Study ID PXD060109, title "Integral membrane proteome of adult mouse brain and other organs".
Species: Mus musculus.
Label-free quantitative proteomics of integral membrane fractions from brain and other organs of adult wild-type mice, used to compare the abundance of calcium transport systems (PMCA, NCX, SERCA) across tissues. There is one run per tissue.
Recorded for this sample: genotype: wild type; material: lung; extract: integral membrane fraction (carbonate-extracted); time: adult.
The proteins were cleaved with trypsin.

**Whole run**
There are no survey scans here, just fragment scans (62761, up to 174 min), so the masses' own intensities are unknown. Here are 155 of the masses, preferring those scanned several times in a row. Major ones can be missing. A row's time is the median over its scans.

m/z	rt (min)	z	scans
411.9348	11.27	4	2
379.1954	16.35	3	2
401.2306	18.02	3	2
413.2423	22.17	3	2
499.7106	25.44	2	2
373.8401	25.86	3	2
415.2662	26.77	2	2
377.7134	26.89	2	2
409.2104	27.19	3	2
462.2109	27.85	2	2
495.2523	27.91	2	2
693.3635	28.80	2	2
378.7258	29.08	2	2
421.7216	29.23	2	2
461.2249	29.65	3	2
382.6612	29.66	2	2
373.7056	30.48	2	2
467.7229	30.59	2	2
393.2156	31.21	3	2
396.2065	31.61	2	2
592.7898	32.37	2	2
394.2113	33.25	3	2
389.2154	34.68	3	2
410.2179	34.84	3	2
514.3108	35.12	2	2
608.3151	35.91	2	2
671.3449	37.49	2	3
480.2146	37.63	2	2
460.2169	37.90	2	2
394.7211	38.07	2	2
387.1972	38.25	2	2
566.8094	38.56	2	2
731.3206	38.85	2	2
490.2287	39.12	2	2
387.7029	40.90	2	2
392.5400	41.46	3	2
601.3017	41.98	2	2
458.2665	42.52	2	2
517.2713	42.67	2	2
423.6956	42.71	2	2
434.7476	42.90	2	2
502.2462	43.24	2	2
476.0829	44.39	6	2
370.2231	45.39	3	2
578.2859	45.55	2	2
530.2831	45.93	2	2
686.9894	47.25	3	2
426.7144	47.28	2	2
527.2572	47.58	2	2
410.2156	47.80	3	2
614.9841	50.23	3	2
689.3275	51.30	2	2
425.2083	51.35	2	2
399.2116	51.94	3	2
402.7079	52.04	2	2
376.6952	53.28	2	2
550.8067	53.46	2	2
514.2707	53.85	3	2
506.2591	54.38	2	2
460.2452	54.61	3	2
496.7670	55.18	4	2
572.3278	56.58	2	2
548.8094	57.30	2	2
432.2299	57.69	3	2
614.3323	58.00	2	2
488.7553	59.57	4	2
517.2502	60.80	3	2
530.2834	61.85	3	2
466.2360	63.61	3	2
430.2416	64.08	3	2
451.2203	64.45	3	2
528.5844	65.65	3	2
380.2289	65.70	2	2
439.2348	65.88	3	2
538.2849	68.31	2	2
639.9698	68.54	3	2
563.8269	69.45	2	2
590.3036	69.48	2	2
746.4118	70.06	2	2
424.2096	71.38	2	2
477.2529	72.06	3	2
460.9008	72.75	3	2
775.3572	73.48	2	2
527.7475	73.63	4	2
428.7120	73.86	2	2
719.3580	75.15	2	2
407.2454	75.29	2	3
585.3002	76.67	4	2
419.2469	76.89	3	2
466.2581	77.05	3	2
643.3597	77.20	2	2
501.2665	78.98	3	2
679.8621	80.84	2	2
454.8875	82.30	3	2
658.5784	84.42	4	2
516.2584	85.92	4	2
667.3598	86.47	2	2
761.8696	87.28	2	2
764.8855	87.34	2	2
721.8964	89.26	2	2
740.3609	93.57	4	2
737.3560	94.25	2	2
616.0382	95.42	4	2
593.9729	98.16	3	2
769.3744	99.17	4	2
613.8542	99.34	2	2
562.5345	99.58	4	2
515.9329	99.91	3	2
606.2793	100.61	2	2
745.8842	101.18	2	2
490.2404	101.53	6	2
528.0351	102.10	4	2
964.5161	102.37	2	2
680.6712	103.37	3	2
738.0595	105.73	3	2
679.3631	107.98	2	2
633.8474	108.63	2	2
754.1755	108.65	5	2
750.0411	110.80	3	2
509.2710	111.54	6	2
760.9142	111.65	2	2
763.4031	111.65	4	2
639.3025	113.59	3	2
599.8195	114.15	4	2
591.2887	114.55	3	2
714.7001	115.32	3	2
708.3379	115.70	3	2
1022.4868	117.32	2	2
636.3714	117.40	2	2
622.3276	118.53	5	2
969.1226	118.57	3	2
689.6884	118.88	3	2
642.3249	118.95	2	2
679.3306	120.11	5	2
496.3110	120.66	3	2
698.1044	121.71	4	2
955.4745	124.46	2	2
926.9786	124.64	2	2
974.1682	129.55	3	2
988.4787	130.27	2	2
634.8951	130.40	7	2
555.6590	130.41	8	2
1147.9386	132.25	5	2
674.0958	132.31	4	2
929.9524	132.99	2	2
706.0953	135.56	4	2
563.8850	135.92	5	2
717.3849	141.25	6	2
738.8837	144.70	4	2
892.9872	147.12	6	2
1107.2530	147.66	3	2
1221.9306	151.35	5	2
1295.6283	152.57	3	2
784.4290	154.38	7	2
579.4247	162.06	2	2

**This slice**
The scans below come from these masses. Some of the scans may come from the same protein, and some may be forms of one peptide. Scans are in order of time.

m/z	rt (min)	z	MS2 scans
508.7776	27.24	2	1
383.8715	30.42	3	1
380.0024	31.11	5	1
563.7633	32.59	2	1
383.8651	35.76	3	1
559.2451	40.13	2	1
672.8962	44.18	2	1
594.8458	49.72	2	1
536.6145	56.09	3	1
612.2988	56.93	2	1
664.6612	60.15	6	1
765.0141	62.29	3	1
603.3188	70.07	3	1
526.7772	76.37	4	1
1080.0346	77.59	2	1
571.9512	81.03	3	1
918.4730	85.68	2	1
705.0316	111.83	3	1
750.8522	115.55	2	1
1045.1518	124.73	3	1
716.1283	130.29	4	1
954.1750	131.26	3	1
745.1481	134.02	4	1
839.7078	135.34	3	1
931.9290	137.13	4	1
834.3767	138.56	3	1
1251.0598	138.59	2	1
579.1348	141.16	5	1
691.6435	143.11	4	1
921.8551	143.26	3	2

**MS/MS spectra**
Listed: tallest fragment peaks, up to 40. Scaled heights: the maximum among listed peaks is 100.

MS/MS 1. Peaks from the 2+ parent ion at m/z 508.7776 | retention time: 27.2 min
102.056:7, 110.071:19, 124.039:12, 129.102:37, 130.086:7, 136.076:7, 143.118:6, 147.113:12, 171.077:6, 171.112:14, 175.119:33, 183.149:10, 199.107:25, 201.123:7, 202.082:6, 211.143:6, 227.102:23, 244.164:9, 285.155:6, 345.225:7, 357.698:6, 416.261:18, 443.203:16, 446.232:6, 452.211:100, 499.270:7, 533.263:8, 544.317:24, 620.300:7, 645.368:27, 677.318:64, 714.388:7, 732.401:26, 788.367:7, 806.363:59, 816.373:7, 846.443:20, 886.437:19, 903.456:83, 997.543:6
Peaks accounted for: a_2 (143.118); b_2 (171.112); y_1 (175.119); b_3 (285.155); y_3 (345.225); y_7-H2O^2 (357.698); y_4 (416.261); y_5 (544.317); y_6 (645.368); y_7-H2O (714.388); y_7 (732.401); y_8 (846.443); y_9-NH3 (886.437); y_9 (903.456)
Proposed peptide: IGNSTQAAVR
Estimated confidence: near certain, 99%
From: Atlastin-3 (Atl3, Q91YH5)

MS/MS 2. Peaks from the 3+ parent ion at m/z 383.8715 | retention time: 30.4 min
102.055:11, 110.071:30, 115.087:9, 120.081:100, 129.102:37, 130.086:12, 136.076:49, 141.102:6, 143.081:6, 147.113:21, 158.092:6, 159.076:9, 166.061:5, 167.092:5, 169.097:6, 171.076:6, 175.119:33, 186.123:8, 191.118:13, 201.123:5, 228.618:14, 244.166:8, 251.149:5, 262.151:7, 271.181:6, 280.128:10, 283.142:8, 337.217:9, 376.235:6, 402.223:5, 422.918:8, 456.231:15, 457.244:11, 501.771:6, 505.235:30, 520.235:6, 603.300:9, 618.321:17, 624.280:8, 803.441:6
Peaks accounted for: Imm-E (102.055); Imm-F (120.081); y_1-NH3 (158.092); y_1 (175.119); a_2 (191.118); y_7^2 (402.223); y_8-H2O^2 (457.244); y_9^2 (501.771); y_5 (505.235); y_6 (618.321); y_7 (803.441)
Proposed peptide: FAQK[Carbamidomethyl]IGGSER
Estimated confidence: very likely, 90%
From: Cysteine and glycine-rich protein 1 (Csrp1, P97315)

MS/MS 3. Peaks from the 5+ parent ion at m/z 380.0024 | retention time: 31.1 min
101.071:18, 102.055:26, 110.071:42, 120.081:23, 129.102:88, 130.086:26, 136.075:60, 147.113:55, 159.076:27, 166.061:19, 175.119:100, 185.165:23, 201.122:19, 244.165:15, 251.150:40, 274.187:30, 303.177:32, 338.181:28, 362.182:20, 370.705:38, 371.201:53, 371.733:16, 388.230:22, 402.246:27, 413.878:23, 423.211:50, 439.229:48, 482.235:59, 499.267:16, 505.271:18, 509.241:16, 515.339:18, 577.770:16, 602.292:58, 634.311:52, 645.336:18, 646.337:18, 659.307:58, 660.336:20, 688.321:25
Peaks accounted for: Imm-Q (101.071); Imm-E (102.055); Imm-H (110.071); y_1 (175.119); b_2 (251.150); y_2 (274.187); y_6-H2O^2 (370.705); y_3-NH3 (371.201); y_3 (388.230); b_10^3 (423.211); y_4-NH3 (499.267); b_8^2 (505.271); b_10^2 (634.311)
Proposed peptide: LHVKEHQHEEIQNVR
Estimated confidence: very likely, 90%
From: Atlastin-3 (Atl3, Q91YH5)

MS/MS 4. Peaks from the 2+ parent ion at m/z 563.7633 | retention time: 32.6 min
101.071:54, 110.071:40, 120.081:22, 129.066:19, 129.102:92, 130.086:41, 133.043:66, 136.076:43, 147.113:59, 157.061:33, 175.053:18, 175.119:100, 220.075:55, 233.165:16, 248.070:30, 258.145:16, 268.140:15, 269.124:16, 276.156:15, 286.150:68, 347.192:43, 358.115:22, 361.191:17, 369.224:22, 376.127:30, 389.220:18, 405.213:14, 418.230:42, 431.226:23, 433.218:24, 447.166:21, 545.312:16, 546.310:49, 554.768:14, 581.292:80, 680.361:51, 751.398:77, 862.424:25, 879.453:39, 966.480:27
Peaks accounted for: Imm-Q (101.071); y_1-H2O (129.102); y_1-NH3 (130.086); a_1 (133.043); Imm-Y (136.076); y_1 (147.113); a_2 (220.075); b_2 (248.070); y_2-H2O (258.145); y_2 (276.156); y_3 (347.192); b_3-H2O (358.115); b_3 (376.127); internal-AVYA (405.213); y_4 (418.230); y_8-H2O^2 (431.226); b_4 (447.166); y_5 (581.292); y_6 (680.361); y_7 (751.398); y_8-NH3 (862.424); y_8 (879.453); y_9 (966.480)
Proposed peptide: C[Carbamidomethyl]SQAVYAAEK
Estimated confidence: near certain, 99%
From: Cysteine and glycine-rich protein 1 (Csrp1, P97315)

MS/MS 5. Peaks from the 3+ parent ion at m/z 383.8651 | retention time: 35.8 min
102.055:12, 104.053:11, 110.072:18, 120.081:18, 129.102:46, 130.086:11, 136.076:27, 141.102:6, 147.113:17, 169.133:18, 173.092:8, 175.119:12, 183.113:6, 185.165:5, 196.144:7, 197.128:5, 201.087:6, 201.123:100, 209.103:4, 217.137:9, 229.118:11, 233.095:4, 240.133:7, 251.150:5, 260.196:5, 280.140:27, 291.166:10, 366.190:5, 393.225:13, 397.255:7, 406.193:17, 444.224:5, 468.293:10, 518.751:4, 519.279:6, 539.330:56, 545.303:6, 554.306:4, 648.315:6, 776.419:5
Peaks accounted for: Imm-E (102.055); Imm-M (104.053); y_1-H2O (129.102); y_1-NH3 (130.086); y_1 (147.113); a_2 (217.137); y_3 (291.166); y_4 (406.193); y_8-H2O^2 (444.224); y_9^2 (518.751); y_5 (519.279); y_6 (648.315); y_7 (776.419)
Proposed peptide: LMEKEIN[Deamidated]GSK
Estimated confidence: near certain, 99%
From: Atlastin-3 (Atl3, Q91YH5)

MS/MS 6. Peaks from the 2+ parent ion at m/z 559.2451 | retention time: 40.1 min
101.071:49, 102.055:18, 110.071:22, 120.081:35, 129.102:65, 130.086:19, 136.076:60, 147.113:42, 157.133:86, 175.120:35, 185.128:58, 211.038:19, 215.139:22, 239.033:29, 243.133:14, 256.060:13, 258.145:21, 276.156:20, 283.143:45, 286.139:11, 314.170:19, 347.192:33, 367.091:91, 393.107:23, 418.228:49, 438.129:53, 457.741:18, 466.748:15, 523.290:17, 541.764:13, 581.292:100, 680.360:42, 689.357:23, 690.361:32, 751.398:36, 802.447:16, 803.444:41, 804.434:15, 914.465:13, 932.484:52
Compared with scan 4, the neutral mass is about 9.04 Da lighter. The peaks in common include scan 4's y_1, y_2, y_3, y_4, y_5, y_6 and y_7. Shifted by that mass: that scan's b_2 to 239.033, b_3 to 367.091, b_4 to 438.129.
Peaks accounted for: Imm-Q (101.071); Imm-E (102.055); y_1-H2O (129.102); y_1-NH3 (130.086); Imm-Y (136.076); y_1 (147.113); a_2 (211.038); b_2 (239.033); y_2-H2O (258.145); y_2 (276.156); y_3 (347.192); b_3 (367.091); y_4 (418.228); b_4 (438.129); y_5 (581.292); y_6 (680.360); y_7 (751.398)
Proposed peptide: C[Trioxidation]SQAVYAAEK
Estimated confidence: very likely, 85%
Close rivals: something else - long shot, 15%
From: Cysteine and glycine-rich protein 1 (Csrp1, P97315)

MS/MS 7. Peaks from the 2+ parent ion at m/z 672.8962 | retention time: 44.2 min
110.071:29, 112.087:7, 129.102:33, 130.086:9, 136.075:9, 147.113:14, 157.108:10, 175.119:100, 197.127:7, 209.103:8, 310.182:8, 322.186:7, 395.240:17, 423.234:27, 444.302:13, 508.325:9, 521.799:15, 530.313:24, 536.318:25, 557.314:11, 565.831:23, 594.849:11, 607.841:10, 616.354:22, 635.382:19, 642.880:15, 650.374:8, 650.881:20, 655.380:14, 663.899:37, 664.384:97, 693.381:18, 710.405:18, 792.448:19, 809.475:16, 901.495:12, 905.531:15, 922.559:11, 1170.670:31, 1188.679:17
Peaks accounted for: Imm-H (110.071); Imm-R-NH3 (112.087); y_1-H2O (157.108); y_1 (175.119); b_2-H2O (197.127); internal-AH (209.103); internal-AHL (322.186); a_4 (395.240); b_4 (423.234); y_3 (444.302); a_5 (508.325); y_8-NH3^2 (521.799); y_8^2 (530.313); b_5 (536.318); y_9-NH3^2 (557.314); y_9^2 (565.831); y_10-NH3^2 (607.841); y_10^2 (616.354); b_6 (635.382); precursor-H2O^2 (663.899); precursor-NH3^2 (664.384); y_5-NH3 (693.381); y_5 (710.405); y_6-NH3 (792.448); y_6 (809.475); b_8 (901.495); y_7-NH3 (905.531); y_7 (922.559); b_10 (1170.670)
Proposed peptide: ITAHLVHELRR
Estimated confidence: near certain, 99%
From: 3-ketoacyl-CoA thiolase, mitochondrial (Acaa2, Q8BWT1)

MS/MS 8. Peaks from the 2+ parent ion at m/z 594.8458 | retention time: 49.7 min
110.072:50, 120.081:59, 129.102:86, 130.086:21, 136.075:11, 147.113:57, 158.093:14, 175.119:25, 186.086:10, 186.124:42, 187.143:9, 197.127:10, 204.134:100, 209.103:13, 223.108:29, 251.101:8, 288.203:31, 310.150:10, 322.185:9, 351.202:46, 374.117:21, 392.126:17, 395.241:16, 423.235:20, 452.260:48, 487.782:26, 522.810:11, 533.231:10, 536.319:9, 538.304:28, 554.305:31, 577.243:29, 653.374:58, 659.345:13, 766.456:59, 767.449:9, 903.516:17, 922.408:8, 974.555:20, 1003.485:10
Compared with scan 7, this peptide measures about 156.10 Da lighter. Shared peaks include scan 7's b_4, b_5 and y_1. Moved by the same mass, divided by the ion's charge: that scan's y_3 to 288.203 (y_2 here), y_5 to 554.305 (y_4 here), y_6 to 653.374 (y_5 here), y_7 to 766.456 (y_6 here), y_8^2 to 452.260 (y_7^2 here).
Peaks accounted for: Imm-H (110.072); y_1-NH3 (158.093); y_1 (175.119); a_2 (187.143); b_2-H2O (197.127); internal-AH (209.103); y_2 (288.203); internal-TAH (310.150); internal-AHL (322.185); a_4 (395.241); b_4 (423.235); y_7^2 (452.260); y_8^2 (487.782); b_5 (536.319); y_9^2 (538.304); y_4 (554.305); y_5 (653.374); y_6 (766.456); y_7 (903.516); y_8 (974.555)
Proposed peptide: ITAHLVHELR
Estimated confidence: near certain, 99%
From: 3-ketoacyl-CoA thiolase, mitochondrial (Acaa2, Q8BWT1)

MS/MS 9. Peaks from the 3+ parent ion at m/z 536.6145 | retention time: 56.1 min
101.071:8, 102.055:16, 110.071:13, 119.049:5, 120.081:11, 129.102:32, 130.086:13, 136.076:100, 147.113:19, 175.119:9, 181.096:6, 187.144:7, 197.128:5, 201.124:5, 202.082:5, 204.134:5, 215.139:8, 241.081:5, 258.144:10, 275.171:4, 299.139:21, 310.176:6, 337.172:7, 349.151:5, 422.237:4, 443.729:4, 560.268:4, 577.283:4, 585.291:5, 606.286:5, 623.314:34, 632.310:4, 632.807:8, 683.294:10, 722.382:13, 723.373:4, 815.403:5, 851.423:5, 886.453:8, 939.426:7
Peaks accounted for: Imm-Q (101.071); Imm-E (102.055); Imm-F (120.081); b_2^2 (129.102); y_1-NH3 (130.086); y_1 (147.113); y_2-NH3 (258.144); y_2 (275.171); internal-SNF (349.151); y_3 (422.237); b_7^2 (443.729); b_10-NH3^2 (585.291); y_5-NH3 (606.286); y_5 (623.314); y_6 (722.382); y_7 (851.423); b_7 (886.453)
Proposed peptide: KKELEEEVSNFQK
Estimated confidence: near certain, 99%
From: Septin-11 (Septin11, Q8C1B7)

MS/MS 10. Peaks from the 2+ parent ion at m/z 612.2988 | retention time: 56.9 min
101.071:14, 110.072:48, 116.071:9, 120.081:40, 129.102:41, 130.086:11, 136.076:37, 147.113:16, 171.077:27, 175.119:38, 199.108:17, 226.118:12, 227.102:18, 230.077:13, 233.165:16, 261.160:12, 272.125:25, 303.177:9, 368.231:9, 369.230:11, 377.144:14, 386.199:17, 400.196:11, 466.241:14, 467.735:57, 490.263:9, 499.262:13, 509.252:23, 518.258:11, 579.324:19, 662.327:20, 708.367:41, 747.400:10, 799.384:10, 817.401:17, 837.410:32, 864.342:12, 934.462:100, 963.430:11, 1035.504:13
Peaks accounted for: Imm-Q (101.071); Imm-Y (136.076); b_2-H2O (171.077); y_1 (175.119); internal-TP (199.108); internal-PE (227.102); b_3-H2O (272.125); y_2 (303.177); y_3 (466.241); y_7^2 (467.735); y_8-H2O^2 (509.252); y_8^2 (518.258); y_4 (579.324); y_5 (708.367); y_6 (837.410); y_7 (934.462); y_8 (1035.504)
Proposed peptide: STTPEELYQR
Estimated confidence: near certain, 99%
From: Neuroblastoma amplified sequence (Nbas, E9Q411)

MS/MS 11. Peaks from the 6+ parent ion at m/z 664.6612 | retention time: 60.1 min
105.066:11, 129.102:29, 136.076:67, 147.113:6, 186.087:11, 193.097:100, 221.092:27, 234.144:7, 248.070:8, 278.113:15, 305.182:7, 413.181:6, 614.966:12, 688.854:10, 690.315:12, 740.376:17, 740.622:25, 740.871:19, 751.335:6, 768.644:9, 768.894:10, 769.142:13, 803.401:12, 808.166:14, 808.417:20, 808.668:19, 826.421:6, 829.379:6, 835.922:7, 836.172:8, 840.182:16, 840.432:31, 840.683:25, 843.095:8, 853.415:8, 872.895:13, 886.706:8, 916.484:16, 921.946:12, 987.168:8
Peaks accounted for: y_1-H2O (129.102); Imm-Y (136.076); y_1 (147.113); internal-GQ (186.087); a_2 (193.097); b_2 (221.092); y_2 (234.144); b_3 (278.113); y_3 (305.182); y_17^3 (614.966); y_13^2 (688.854); y_24^3 (843.095); y_16^2 (853.415)
Proposed peptide: GYGYGQGAGTLSTDKGESLGIKHEEAPGHRPTTNPNASK
Estimated confidence: very likely, 90%
From: Cysteine and glycine-rich protein 1 (Csrp1, P97315)

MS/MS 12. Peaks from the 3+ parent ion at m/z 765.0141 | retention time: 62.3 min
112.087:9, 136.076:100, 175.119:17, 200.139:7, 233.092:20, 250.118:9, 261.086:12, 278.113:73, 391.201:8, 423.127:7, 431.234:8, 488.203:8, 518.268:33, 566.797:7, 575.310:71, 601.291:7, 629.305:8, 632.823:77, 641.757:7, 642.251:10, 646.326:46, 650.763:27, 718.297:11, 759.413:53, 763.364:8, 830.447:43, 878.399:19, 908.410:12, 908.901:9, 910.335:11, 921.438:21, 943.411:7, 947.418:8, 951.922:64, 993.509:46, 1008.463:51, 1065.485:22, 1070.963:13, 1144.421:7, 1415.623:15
Peaks accounted for: Imm-R-NH3 (112.087); Imm-Y (136.076); y_1 (175.119); a_2 (250.118); b_2-NH3 (261.086); b_2 (278.113); b_3 (391.201); internal-C[Trioxidation]DR (423.127); y_3 (431.234); y_4 (518.268); y_9-NH3^2 (566.797); y_9^2 (575.310); y_5-NH3 (629.305); y_10^2 (632.823); b_10-H2O^2 (641.757); b_10-NH3^2 (642.251); y_5 (646.326); b_10^2 (650.763); y_6 (759.413); y_7 (830.447); b_7 (878.399); y_14^2 (908.410); y_15-NH3^2 (943.411); y_15^2 (951.922); y_8 (993.509); y_16^2 (1008.463); y_17^2 (1065.485); b_9 (1144.421); y_11 (1415.623)
Proposed peptide: YNISREDC[Trioxidation]DRYALQSQQR
Estimated confidence: very likely, 90%
From: 3-ketoacyl-CoA thiolase, mitochondrial (Acaa2, Q8BWT1)

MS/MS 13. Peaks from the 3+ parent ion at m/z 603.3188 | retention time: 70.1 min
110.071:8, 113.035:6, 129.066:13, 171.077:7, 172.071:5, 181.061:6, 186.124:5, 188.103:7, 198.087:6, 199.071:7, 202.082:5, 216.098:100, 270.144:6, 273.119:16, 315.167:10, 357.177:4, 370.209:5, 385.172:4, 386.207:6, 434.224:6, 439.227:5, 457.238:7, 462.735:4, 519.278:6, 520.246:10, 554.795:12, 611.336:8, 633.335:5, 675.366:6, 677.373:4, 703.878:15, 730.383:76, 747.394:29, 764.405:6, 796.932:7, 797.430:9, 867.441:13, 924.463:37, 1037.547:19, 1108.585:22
Peaks accounted for: Imm-H (110.071); internal-GA (129.066); a_2 (188.103); b_2-H2O (198.087); b_2-NH3 (199.071); internal-SGG (202.082); b_2 (216.098); internal-SGGA (273.119); b_3 (315.167); b_4-NH3 (385.172); y_9^2 (434.224); y_10^2 (462.735); y_11^2 (519.278); y_6 (520.246); y_12^2 (554.795); y_13^2 (611.336); y_7 (633.335); y_15^2 (675.366); y_16^2 (703.878); y_8 (730.383); y_17^2 (747.394); y_18^2 (796.932); y_18^2+i (797.430); y_9 (867.441); y_10 (924.463); y_11 (1037.547); y_12 (1108.585)
Proposed peptide: TNVSGGAIALGHPLGGSGSR
Estimated confidence: near certain, 99%
From: 3-ketoacyl-CoA thiolase, mitochondrial (Acaa2, Q8BWT1)

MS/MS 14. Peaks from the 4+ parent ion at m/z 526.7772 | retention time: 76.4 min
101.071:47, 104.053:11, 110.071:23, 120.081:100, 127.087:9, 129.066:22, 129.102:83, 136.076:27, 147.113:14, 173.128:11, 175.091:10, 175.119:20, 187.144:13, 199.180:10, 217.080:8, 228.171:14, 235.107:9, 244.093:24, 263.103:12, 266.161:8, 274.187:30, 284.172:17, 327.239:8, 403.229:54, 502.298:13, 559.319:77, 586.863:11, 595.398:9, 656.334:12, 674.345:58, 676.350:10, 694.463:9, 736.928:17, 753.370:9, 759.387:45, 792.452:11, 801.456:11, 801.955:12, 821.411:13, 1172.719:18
Peaks accounted for: a_2 (101.071); Imm-M (104.053); Imm-H (110.071); b_2 (129.066); y_1-H2O (129.102); y_1 (147.113); internal-AGD (244.093); y_2-H2O (266.161); y_2 (284.172); y_11^2 (586.863); y_5 (595.398); y_6 (694.463); y_14^2 (736.928); y_15-H2O^2 (792.452); y_15^2 (801.456); y_15^2+i (801.955); y_11 (1172.719)
Proposed peptide: GAGDAMEN[Deamidated]GKPGPVQVVLVHK
Estimated confidence: very likely, 85%
Close rivals: something else - long shot, 15%
From: Atlastin-3 (Atl3, Q91YH5)

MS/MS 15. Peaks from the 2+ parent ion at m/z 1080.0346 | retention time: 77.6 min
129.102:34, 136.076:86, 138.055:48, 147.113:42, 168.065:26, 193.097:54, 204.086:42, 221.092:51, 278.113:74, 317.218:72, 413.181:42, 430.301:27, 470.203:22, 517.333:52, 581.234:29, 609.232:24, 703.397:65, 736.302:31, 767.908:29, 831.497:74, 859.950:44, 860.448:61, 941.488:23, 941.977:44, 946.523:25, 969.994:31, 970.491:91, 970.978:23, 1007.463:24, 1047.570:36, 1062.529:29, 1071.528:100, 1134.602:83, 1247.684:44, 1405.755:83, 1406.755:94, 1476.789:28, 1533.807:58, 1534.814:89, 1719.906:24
Relative to scan 11, this peptide measures about 1823.87 Da lighter. Recurring here: scan 11's b_2, b_3 and y_1.
Peaks accounted for: y_1-H2O (129.102); Imm-Y (136.076); y_1 (147.113); a_2 (193.097); b_2 (221.092); b_3 (278.113); y_3 (317.218); y_4 (430.301); y_5 (517.333); b_6-NH3 (609.232); y_7 (703.397); b_8-H2O (736.302); y_8 (831.497); y_18^2 (859.950); y_18^2+i (860.448); y_19^2 (941.488); y_9 (946.523); y_20^2 (969.994); b_11-H2O (1007.463); y_10 (1047.570); precursor-NH3^2 (1071.528); y_11 (1134.602); y_12 (1247.684); y_14 (1405.755); y_14+i (1406.755); y_15 (1476.789); y_16 (1533.807); y_16+i (1534.814)
Proposed peptide: GYGYGQGAGTLSTDKGESLGIK
Estimated confidence: near certain, 99%
From: Cysteine and glycine-rich protein 1 (Csrp1, P97315)

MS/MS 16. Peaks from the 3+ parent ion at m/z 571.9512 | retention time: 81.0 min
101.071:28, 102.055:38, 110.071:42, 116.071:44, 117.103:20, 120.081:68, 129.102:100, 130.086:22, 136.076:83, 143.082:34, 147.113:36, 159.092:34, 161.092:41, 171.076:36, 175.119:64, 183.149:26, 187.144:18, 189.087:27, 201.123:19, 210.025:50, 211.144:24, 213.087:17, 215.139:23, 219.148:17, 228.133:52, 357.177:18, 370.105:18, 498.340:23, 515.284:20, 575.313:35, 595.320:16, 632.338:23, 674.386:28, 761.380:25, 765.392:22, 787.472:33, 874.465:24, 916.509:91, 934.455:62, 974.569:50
Peaks accounted for: Imm-E (102.055); Imm-F (120.081); y_1-H2O (129.102); y_1-NH3 (130.086); y_1 (147.113); a_2 (161.092); b_2-H2O (171.076); b_2 (189.087); y_8 (974.569)
Proposed peptide: STESSM[Oxidation]TPDLLNFKK
Estimated confidence: toss-up, 60%
Close rivals: something else - toss-up, 40%
From: Myosin phosphatase Rho-interacting protein (Mprip, P97434), if the peptide is right

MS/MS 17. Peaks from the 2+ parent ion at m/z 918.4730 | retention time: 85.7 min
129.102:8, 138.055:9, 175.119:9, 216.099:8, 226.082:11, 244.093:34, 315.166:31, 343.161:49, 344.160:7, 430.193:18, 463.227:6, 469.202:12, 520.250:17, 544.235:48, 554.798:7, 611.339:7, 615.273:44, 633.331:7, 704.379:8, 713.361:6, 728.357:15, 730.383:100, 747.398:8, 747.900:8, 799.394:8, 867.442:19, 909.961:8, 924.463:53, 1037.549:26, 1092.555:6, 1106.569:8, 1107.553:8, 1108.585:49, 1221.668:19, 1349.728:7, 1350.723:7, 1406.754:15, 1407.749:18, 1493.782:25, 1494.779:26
Compared with scan 13, this peptide measures about 28.00 Da heavier. Recurring here: scan 13's y_8, y_9, y_10, y_11, y_12, y_12^2, y_13^2 and y_17^2. Moved by the same mass: scan 13's b_2 to 244.093, b_3 to 343.161.
Peaks accounted for: y_1 (175.119); a_2 (216.099); b_2-H2O (226.082); b_2 (244.093); a_3 (315.166); b_3 (343.161); b_4 (430.193); y_5 (463.227); b_5-H2O (469.202); y_6 (520.250); b_6 (544.235); y_12^2 (554.798); y_13^2 (611.339); b_7 (615.273); y_7 (633.331); y_8-NH3 (713.361); b_8 (728.357); y_8 (730.383); y_17^2 (747.398); y_17^2+i (747.900); b_9 (799.394); y_9 (867.442); precursor-NH3^2 (909.961); y_10 (924.463); y_11 (1037.549); b_12 (1106.569); y_12 (1108.585); y_13 (1221.668); y_15 (1349.728); y_15+i (1350.723); y_16 (1406.754); y_16+i (1407.749); y_17 (1493.782); y_17+i (1494.779)
Proposed peptide: [Formyl]-TNVSGGAIALGHPLGGSGSR
Estimated confidence: very likely, 90%
From: 3-ketoacyl-CoA thiolase, mitochondrial (Acaa2, Q8BWT1)

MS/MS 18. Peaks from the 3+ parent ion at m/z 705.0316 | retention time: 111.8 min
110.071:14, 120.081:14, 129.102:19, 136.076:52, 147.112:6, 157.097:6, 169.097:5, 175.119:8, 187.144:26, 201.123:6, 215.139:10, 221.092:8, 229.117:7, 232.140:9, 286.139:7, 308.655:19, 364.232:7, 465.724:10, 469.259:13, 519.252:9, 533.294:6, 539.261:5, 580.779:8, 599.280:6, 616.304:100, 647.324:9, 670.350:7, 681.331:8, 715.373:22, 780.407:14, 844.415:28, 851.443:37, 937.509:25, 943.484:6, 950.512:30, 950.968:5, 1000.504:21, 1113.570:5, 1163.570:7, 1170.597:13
Peaks accounted for: Imm-H (110.071); internal-GV-CO (129.102); Imm-Y (136.076); internal-GV (157.097); y_1 (175.119); internal-VE-CO (201.123); internal-YG (221.092); internal-VE (229.117); y_2 (232.140); internal-ADV (286.139); y_6^2 (308.655); b_3 (364.232); y_5 (519.252); y_6-NH3 (599.280); y_6 (616.304); b_6 (681.331); y_7 (715.373); b_7 (780.407); y_8 (844.415); b_8 (851.443); y_9 (943.484); b_9 (950.512); y_10 (1000.504); b_10 (1113.570); y_11 (1163.570); b_11 (1170.597)
Proposed peptide: LLHMADVAVYGVEVPGTEGR
Estimated confidence: near certain, 99%
From: Long-chain fatty acid transport protein 4 (Slc27a4, Q91VE0)

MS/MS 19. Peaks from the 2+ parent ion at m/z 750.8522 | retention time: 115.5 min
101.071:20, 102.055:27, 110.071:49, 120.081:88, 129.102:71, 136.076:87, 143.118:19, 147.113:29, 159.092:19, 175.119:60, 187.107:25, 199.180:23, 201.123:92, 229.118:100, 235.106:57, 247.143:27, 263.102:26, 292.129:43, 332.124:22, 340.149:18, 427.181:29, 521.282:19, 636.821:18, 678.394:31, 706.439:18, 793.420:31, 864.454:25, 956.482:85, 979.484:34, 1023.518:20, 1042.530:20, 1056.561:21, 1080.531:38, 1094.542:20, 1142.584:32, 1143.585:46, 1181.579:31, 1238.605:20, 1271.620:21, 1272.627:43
Peaks accounted for: no ion series assigned
Proposed peptide: unknown

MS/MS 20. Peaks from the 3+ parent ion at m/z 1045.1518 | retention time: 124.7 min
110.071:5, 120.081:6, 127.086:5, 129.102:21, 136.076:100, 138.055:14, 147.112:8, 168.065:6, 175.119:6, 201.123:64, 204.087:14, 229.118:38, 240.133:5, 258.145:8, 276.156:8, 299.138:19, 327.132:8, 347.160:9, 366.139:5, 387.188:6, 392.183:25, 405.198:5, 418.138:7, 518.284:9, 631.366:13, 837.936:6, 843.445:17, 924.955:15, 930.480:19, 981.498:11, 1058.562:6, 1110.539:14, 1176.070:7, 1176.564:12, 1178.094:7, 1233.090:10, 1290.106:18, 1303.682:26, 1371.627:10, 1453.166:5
Peaks accounted for: y_1-H2O (129.102); Imm-Y (136.076); y_1 (147.112); a_2 (201.123); b_2 (229.118); y_2-H2O (258.145); y_2 (276.156); internal-YY-CO (299.138); internal-YY (327.132); y_3-H2O (387.188); b_3 (392.183); y_3 (405.198); internal-C[Propionamide]GGE (418.138); y_4 (518.284); y_5 (631.366); y_15^2 (837.936); y_7 (843.445); y_16^2 (924.955); y_8 (930.480); y_17^2 (981.498); y_19^2 (1110.539); y_20^2 (1176.070); y_20^2+i (1176.564); y_21^2 (1233.090); y_22^2 (1290.106); y_11 (1303.682); y_23^2 (1371.627); y_24^2 (1453.166)
Proposed peptide: DIYYNNMEEIC[Propionamide]GGEKPYLSPDILEEK
Estimated confidence: very likely, 90%
From: Atlastin-3 (Atl3, Q91YH5)

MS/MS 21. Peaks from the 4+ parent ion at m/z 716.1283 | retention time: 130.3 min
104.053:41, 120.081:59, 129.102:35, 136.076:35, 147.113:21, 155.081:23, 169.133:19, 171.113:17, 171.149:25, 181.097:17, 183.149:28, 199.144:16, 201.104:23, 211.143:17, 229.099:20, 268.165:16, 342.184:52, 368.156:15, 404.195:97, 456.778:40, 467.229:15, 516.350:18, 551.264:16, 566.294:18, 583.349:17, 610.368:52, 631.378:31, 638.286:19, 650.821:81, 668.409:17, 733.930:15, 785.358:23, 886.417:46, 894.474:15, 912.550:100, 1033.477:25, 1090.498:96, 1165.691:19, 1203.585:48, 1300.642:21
Peaks accounted for: Imm-M (104.053); Imm-F (120.081); y_1-H2O (129.102); Imm-Y (136.076); y_1 (147.113); a_2 (171.149); b_2 (199.144); internal-IGP (268.165); y_9^2 (456.778); internal-VGYF (467.229); y_5 (516.350); b_5 (566.294); y_12^2 (583.349); y_6 (631.378); y_9 (912.550); y_12 (1165.691)
Proposed peptide: VVGYFVSGC[Carbamidomethyl]DPTIMGIGPVPAIN[Deamidated]GALKK
Estimated confidence: very likely, 90%
From: 3-ketoacyl-CoA thiolase, mitochondrial (Acaa2, Q8BWT1)

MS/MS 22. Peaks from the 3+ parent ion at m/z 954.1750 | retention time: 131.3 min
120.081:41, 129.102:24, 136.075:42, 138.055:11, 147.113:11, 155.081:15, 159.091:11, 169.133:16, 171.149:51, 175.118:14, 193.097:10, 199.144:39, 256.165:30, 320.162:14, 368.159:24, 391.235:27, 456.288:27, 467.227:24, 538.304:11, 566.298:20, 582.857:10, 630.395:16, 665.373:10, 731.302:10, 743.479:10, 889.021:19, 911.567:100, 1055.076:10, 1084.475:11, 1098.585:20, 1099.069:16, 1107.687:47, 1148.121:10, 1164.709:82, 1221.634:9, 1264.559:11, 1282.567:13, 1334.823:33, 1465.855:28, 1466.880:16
Against scan 21, this peptide measures about 0.98 Da lighter. Recurring here: scan 21's b_2, b_5 and y_1. Shifted by that mass, divided by the ion's charge: that scan's y_6 to 630.395, y_9 to 911.567, y_9^2 to 456.288, y_12 to 1164.709, y_12^2 to 582.857.
Peaks accounted for: Imm-F (120.081); y_1-H2O (129.102); Imm-Y (136.075); y_1 (147.113); internal-GP (155.081); a_2 (171.149); b_2 (199.144); b_3 (256.165); internal-VGY (320.162); internal-GYF (368.159); y_9^2 (456.288); internal-VGYF (467.227); a_5 (538.304); b_5 (566.298); y_12^2 (582.857); y_6 (630.395); b_6 (665.373); y_7 (743.479); y_18^2 (889.021); y_9 (911.567); y_21^2 (1055.076); b_10 (1084.475); y_22^2 (1098.585); y_11 (1107.687); y_23^2 (1148.121); y_12 (1164.709); y_24^2 (1221.634); b_12-H2O (1264.559); b_12 (1282.567); y_14 (1334.823); y_15 (1465.855)
Proposed peptide: VVGYFVSGC[Carbamidomethyl]DPTIMGIGPVPAINGALKK
Estimated confidence: near certain, 99%
From: 3-ketoacyl-CoA thiolase, mitochondrial (Acaa2, Q8BWT1)

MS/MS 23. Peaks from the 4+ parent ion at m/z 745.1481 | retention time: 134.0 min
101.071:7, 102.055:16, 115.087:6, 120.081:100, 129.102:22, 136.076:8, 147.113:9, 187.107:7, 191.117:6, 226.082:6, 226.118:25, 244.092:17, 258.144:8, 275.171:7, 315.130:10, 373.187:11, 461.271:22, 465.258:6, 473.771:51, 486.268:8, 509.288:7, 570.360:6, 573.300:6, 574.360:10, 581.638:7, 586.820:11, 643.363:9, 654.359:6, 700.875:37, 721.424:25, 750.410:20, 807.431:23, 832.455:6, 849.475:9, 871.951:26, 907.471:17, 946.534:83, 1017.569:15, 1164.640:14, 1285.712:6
Peaks accounted for: Imm-Q (101.071); Imm-E (102.055); b_3-H2O^2 (120.081); y_1-H2O (129.102); y_1 (147.113); internal-SV (187.107); internal-NE-H2O (226.082); internal-PQ (226.118); internal-NE (244.092); y_2-NH3 (258.144); y_2 (275.171); internal-NEA (315.130); internal-PQF (373.187); y_4 (461.271); y_8-NH3^2 (465.258); y_8^2 (473.771); internal-PQFL (486.268); y_9^2 (509.288); b_6 (570.360); internal-PQFLS (573.300); y_5 (574.360); b_16^3 (581.638); b_11^2 (586.820); b_12^2 (643.363); b_13^2 (700.875); y_6 (721.424); b_14^2 (750.410); b_15^2 (807.431); y_7-NH3 (832.455); y_7 (849.475); b_16^2 (871.951); b_17^2 (907.471); y_8 (946.534); y_9 (1017.569); y_10 (1164.640); b_12 (1285.712)
Proposed peptide: KAGLSLKDMDLIDVNEAFAPQFLSVQK
Estimated confidence: near certain, 99%
From: 3-ketoacyl-CoA thiolase, mitochondrial (Acaa2, Q8BWT1)

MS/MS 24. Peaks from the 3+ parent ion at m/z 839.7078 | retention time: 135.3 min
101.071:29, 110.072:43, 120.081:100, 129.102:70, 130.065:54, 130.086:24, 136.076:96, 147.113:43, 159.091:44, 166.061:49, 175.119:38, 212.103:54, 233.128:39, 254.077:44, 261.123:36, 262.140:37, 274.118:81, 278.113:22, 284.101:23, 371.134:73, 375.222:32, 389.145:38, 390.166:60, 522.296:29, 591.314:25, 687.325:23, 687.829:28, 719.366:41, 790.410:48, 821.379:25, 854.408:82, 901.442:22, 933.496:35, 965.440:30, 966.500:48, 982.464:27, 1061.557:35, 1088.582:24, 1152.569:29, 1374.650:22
Peaks accounted for: Imm-Q (101.071); Imm-F (120.081); y_1-H2O (129.102); y_1-NH3 (130.086); Imm-Y (136.076); y_1 (147.113); Imm-W (159.091); internal-PY-CO (233.128); internal-PY (261.123); y_2 (262.140); a_2 (274.118); internal-YN (278.113); b_2-H2O (284.101); b_3-H2O (371.134); y_3 (375.222); b_3 (389.145); internal-PYE (390.166); y_4 (522.296); y_8-CH4SO (790.410); y_8 (854.408); y_9-NH3 (965.440); y_9 (982.464); y_11 (1152.569)
Proposed peptide: DWSFPYEYNYGLQGGM[Oxidation]AFLDK
Estimated confidence: very likely, 90%
From: Atlastin-3 (Atl3, Q91YH5)
Apparently also in the isolation window: IPTQPNAPFPNFMQTIQTTVDR (3+), giving y_1 (175.119); y_6 (719.366); y_8 (933.496); b_9 (966.500); y_9 (1061.557)

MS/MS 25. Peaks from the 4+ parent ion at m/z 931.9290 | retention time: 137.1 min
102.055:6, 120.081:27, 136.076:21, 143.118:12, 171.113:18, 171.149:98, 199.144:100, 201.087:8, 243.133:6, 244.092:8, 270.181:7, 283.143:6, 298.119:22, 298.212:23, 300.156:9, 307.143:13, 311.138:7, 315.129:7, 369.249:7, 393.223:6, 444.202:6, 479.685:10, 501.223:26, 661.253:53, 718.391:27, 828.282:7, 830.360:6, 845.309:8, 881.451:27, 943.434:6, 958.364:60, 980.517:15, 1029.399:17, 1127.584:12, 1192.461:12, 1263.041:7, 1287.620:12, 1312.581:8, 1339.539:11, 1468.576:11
Peaks accounted for: no ion series assigned
Proposed peptide: no reliable match
Some peaks fit a peptide that may have been co-isolated: YFAGNLASGGAAGATSLC[Carbamidomethyl]FVYPLDFAR (3+), giving b_2 (311.138); y_3 (393.223); y_6 (718.391); y_7 (881.451); y_8 (980.517); y_9 (1127.584); y_10 (1287.620)

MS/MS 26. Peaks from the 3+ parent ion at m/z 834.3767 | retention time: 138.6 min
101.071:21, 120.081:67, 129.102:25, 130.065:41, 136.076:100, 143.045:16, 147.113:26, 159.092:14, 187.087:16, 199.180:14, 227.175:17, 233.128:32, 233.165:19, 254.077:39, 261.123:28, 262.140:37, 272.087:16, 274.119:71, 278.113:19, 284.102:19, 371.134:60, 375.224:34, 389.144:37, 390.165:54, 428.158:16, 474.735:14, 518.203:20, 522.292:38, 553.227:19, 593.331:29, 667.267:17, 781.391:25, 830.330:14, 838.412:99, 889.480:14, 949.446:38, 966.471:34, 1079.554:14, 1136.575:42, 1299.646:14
Compared with scan 24, this peptide measures about 15.99 Da lighter. Shared peaks include scan 24's b_3, y_1, y_2, y_3 and y_4. Moved by the same mass: that scan's y_8 to 838.412, y_9 to 966.471, y_11 to 1136.575.
Peaks accounted for: Imm-Q (101.071); Imm-F (120.081); y_1-H2O (129.102); Imm-Y (136.076); y_1 (147.113); Imm-W (159.092); internal-PY-CO (233.128); internal-PY (261.123); y_2 (262.140); a_2 (274.119); internal-YN (278.113); b_2-H2O (284.102); b_3-H2O (371.134); y_3 (375.224); b_3 (389.144); internal-PYE (390.165); y_9-H2O^2 (474.735); b_4-H2O (518.203); y_4 (522.292); internal-PYEY (553.227); y_5 (593.331); internal-PYEYN (667.267); y_7 (781.391); internal-PYEYNY (830.330); y_8 (838.412); y_9-NH3 (949.446); y_9 (966.471); y_10 (1079.554); y_11 (1136.575); y_12 (1299.646)
Proposed peptide: DWSFPYEYNYGLQGGMAFLDK
Estimated confidence: near certain, 99%
From: Atlastin-3 (Atl3, Q91YH5)

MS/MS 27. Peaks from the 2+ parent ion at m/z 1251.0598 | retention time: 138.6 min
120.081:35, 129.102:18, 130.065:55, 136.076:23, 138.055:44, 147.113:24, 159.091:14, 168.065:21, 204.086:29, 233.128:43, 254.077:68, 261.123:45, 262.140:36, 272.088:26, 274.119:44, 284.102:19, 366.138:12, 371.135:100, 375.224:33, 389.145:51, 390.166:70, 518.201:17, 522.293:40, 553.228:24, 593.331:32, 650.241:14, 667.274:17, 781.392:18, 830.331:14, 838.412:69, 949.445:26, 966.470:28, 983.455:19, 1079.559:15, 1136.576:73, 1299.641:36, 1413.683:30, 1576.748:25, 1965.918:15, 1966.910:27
The same neutral mass as scan 26, in a different charge state and at about the same time. The peaks in common include scan 26's y_4, y_5, y_7, y_8, y_9, y_10, y_11 and y_12.
Peaks accounted for: Imm-F (120.081); y_1-H2O (129.102); Imm-Y (136.076); y_1 (147.113); Imm-W (159.091); internal-PY-CO (233.128); internal-PY (261.123); y_2 (262.140); a_2 (274.119); b_2-H2O (284.102); b_3-H2O (371.135); y_3 (375.224); b_3 (389.145); internal-PYE (390.166); b_4-H2O (518.201); y_4 (522.293); internal-PYEY (553.228); y_5 (593.331); internal-PYEYN (667.274); y_7 (781.392); internal-PYEYNY (830.331); y_8 (838.412); y_9-NH3 (949.445); y_9 (966.470); y_17^2 (983.455); y_10 (1079.559); y_11 (1136.576); y_12 (1299.641); y_13 (1413.683); y_14 (1576.748); y_17 (1965.918); y_17+i (1966.910)
Proposed peptide: DWSFPYEYNYGLQGGMAFLDK
Estimated confidence: near certain, 99%
From: Atlastin-3 (Atl3, Q91YH5)

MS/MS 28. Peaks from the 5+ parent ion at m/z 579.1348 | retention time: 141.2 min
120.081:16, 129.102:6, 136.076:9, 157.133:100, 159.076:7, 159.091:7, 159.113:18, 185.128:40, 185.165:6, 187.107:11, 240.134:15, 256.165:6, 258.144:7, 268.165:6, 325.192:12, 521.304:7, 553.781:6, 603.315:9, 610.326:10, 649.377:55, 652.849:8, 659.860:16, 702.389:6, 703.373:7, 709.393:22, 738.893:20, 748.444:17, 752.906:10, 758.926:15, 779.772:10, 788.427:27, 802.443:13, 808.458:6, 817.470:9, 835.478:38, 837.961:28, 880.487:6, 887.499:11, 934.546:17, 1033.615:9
Peaks accounted for: Imm-F (120.081); y_1-H2O (129.102); a_2 (157.133); internal-AS (159.076); internal-SV-CO (159.113); b_2 (185.128); internal-SV (187.107); internal-ASV-H2O (240.134); b_3 (256.165); internal-ASV (258.144); y_6^2 (325.192); y_6 (649.377); y_7 (748.444); y_21^3 (779.772); y_22^3 (817.470); y_8 (835.478); b_16^2 (880.487); y_9 (934.546); y_10 (1033.615)
Proposed peptide: ALASVLLQDHIRDLDVVVVSVAGAFRK
Estimated confidence: very likely, 90%
From: Atlastin-3 (Atl3, Q91YH5)

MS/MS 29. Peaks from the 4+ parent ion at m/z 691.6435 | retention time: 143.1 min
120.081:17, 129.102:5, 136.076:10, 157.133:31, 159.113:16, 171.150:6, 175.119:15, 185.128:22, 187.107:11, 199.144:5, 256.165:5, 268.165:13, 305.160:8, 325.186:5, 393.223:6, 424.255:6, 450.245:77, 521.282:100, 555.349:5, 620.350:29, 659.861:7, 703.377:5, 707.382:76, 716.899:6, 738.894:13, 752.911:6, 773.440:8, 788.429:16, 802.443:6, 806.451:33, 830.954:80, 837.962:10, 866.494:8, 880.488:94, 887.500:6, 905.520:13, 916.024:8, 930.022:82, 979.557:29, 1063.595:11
Compared with scan 28, the neutral mass is about 128.09 Da lighter. Shared peaks include scan 28's b_2, b_3 and b_16^2. Shifted by that mass: that scan's y_6 to 521.282 (y_5 here), y_7 to 620.350 (y_6 here), y_8 to 707.382 (y_7 here), y_9 to 806.451 (y_8 here), y_10 to 905.520 (y_9 here).
Peaks accounted for: Imm-F (120.081); a_2 (157.133); internal-SV-CO (159.113); internal-VV-CO (171.150); y_1 (175.119); b_2 (185.128); internal-SV (187.107); internal-VV (199.144); b_3 (256.165); y_2-NH3 (305.160); b_4-H2O (325.186); y_3 (393.223); b_5-H2O (424.255); y_4 (450.245); y_5 (521.282); b_6 (555.349); y_6 (620.350); y_7 (707.382); b_13^2 (716.899); b_14^2 (773.440); y_8 (806.451); b_15^2 (830.954); b_16^2 (880.488); y_9 (905.520); b_17^2 (930.022); b_18^2 (979.557); b_20-H2O^2 (1063.595)
Proposed peptide: ALASVLLQDHIRDLDVVVVSVAGAFR
Estimated confidence: near certain, 99%
From: Atlastin-3 (Atl3, Q91YH5)

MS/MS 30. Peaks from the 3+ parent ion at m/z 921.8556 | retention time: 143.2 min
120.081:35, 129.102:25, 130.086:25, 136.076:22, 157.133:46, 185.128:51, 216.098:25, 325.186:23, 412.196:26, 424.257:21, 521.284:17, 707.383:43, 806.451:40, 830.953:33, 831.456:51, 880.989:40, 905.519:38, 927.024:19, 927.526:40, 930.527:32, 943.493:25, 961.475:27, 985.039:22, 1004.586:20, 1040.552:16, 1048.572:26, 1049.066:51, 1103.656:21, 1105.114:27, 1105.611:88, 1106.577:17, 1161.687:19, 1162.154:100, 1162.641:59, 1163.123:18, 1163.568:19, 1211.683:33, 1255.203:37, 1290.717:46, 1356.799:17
Same neutral mass as scan 29, in a different charge state and at about the same time. Shared peaks include that scan's b_2, b_15^2, y_5, y_7, y_8 and y_9.
Peaks accounted for: Imm-F (120.081); a_2 (157.133); b_2 (185.128); b_4-H2O (325.186); b_5-H2O (424.257); y_5 (521.284); y_7 (707.383); y_8 (806.451); b_15^2 (830.953); b_15^2+i (831.456); y_9 (905.519); y_17^2 (927.024); y_17^2+i (927.526); y_10 (1004.586); b_10 (1048.572); y_11 (1103.656); y_20^2 (1105.114)
Proposed peptide: ALASVLLQDHIRDLDVVVVSVAGAFR
Estimated confidence: very likely, 90%
From: Atlastin-3 (Atl3, Q91YH5)

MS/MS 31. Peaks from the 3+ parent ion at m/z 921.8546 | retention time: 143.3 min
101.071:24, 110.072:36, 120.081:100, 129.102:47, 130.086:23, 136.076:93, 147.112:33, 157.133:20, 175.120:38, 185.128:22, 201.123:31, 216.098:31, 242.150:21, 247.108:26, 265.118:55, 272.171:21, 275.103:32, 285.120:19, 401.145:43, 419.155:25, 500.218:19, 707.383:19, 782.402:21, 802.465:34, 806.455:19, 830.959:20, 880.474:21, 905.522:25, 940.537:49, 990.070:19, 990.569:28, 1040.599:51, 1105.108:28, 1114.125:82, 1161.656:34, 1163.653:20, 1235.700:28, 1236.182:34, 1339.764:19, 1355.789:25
Same neutral mass as scan 29, in a different charge state and at about the same time. Shared peaks include that scan's b_2, b_15^2, b_16^2, y_1, y_7, y_8 and y_9.
Peaks accounted for: Imm-Q (101.071); Imm-H (110.072); Imm-F (120.081); a_2 (157.133); y_1 (175.120); b_2 (185.128); y_7 (707.383); y_8 (806.455); b_15^2 (830.959); b_16^2 (880.474); y_9 (905.522); y_20^2 (1105.108); b_11 (1161.656)
Proposed peptide: ALASVLLQDHIRDLDVVVVSVAGAFR
Estimated confidence: very likely, 90%
From: Atlastin-3 (Atl3, Q91YH5)

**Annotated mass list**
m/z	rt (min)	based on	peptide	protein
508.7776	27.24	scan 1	IGNSTQAAVR	Atl3
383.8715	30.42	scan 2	FAQK[Carbamidomethyl]IGGSER	Csrp1
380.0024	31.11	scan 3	LHVKEHQHEEIQNVR	Atl3
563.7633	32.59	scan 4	C[Carbamidomethyl]SQAVYAAEK	Csrp1
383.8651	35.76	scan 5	LMEKEIN[Deamidated]GSK	Atl3
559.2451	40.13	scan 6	C[Trioxidation]SQAVYAAEK	Csrp1
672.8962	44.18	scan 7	ITAHLVHELRR	Acaa2
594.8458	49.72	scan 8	ITAHLVHELR	Acaa2
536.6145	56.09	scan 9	KKELEEEVSNFQK	Septin11
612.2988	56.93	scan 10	STTPEELYQR	Nbas
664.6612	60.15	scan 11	GYGYGQGAGTLSTDKGESLGIKHEEAPGHRPTTNPNASK	Csrp1
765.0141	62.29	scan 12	YNISREDC[Trioxidation]DRYALQSQQR	Acaa2
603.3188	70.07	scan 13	TNVSGGAIALGHPLGGSGSR	Acaa2
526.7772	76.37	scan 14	GAGDAMEN[Deamidated]GKPGPVQVVLVHK	Atl3
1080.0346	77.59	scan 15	GYGYGQGAGTLSTDKGESLGIK	Csrp1
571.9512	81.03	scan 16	STESSM[Oxidation]TPDLLNFKK (uncertain)	Mprip, if the peptide is right
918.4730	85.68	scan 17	[Formyl]-TNVSGGAIALGHPLGGSGSR	Acaa2
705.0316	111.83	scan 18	LLHMADVAVYGVEVPGTEGR	Slc27a4
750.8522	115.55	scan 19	unknown	-
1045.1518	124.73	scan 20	DIYYNNMEEIC[Propionamide]GGEKPYLSPDILEEK	Atl3
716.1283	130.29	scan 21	VVGYFVSGC[Carbamidomethyl]DPTIMGIGPVPAIN[Deamidated]GALKK	Acaa2
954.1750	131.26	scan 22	VVGYFVSGC[Carbamidomethyl]DPTIMGIGPVPAINGALKK	Acaa2
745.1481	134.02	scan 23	KAGLSLKDMDLIDVNEAFAPQFLSVQK	Acaa2
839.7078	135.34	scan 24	DWSFPYEYNYGLQGGM[Oxidation]AFLDK	Atl3
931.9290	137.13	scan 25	unknown	-
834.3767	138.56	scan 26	DWSFPYEYNYGLQGGMAFLDK	Atl3
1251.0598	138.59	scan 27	DWSFPYEYNYGLQGGMAFLDK	Atl3
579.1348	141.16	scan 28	ALASVLLQDHIRDLDVVVVSVAGAFRK	Atl3
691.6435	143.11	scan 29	ALASVLLQDHIRDLDVVVVSVAGAFR	Atl3
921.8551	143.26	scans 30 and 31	ALASVLLQDHIRDLDVVVVSVAGAFR	Atl3

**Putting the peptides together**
- Scans 1, 3, 5, 14, 20, 24, 26, 27, 28, 29, 30 and 31: 8 peptides of Atlastin-3 (Atl3, Q91YH5). These scans cover residues 14-34, 45-71, 214-234, 236-250, 306-315, 361-386 and 518-527 of its 541 residues.
- Scans 2, 4, 6, 11 and 15: 4 peptides of Cysteine and glycine-rich protein 1 (Csrp1, P97315). These scans cover residues 70-118 and 122-131 of its 193 residues.
- Scans 7, 8, 12, 13, 17, 21, 22 and 23: 6 peptides of 3-ketoacyl-CoA thiolase, mitochondrial (Acaa2, Q8BWT1). These scans cover residues 172-189, 279-332 and 341-371 of its 397 residues.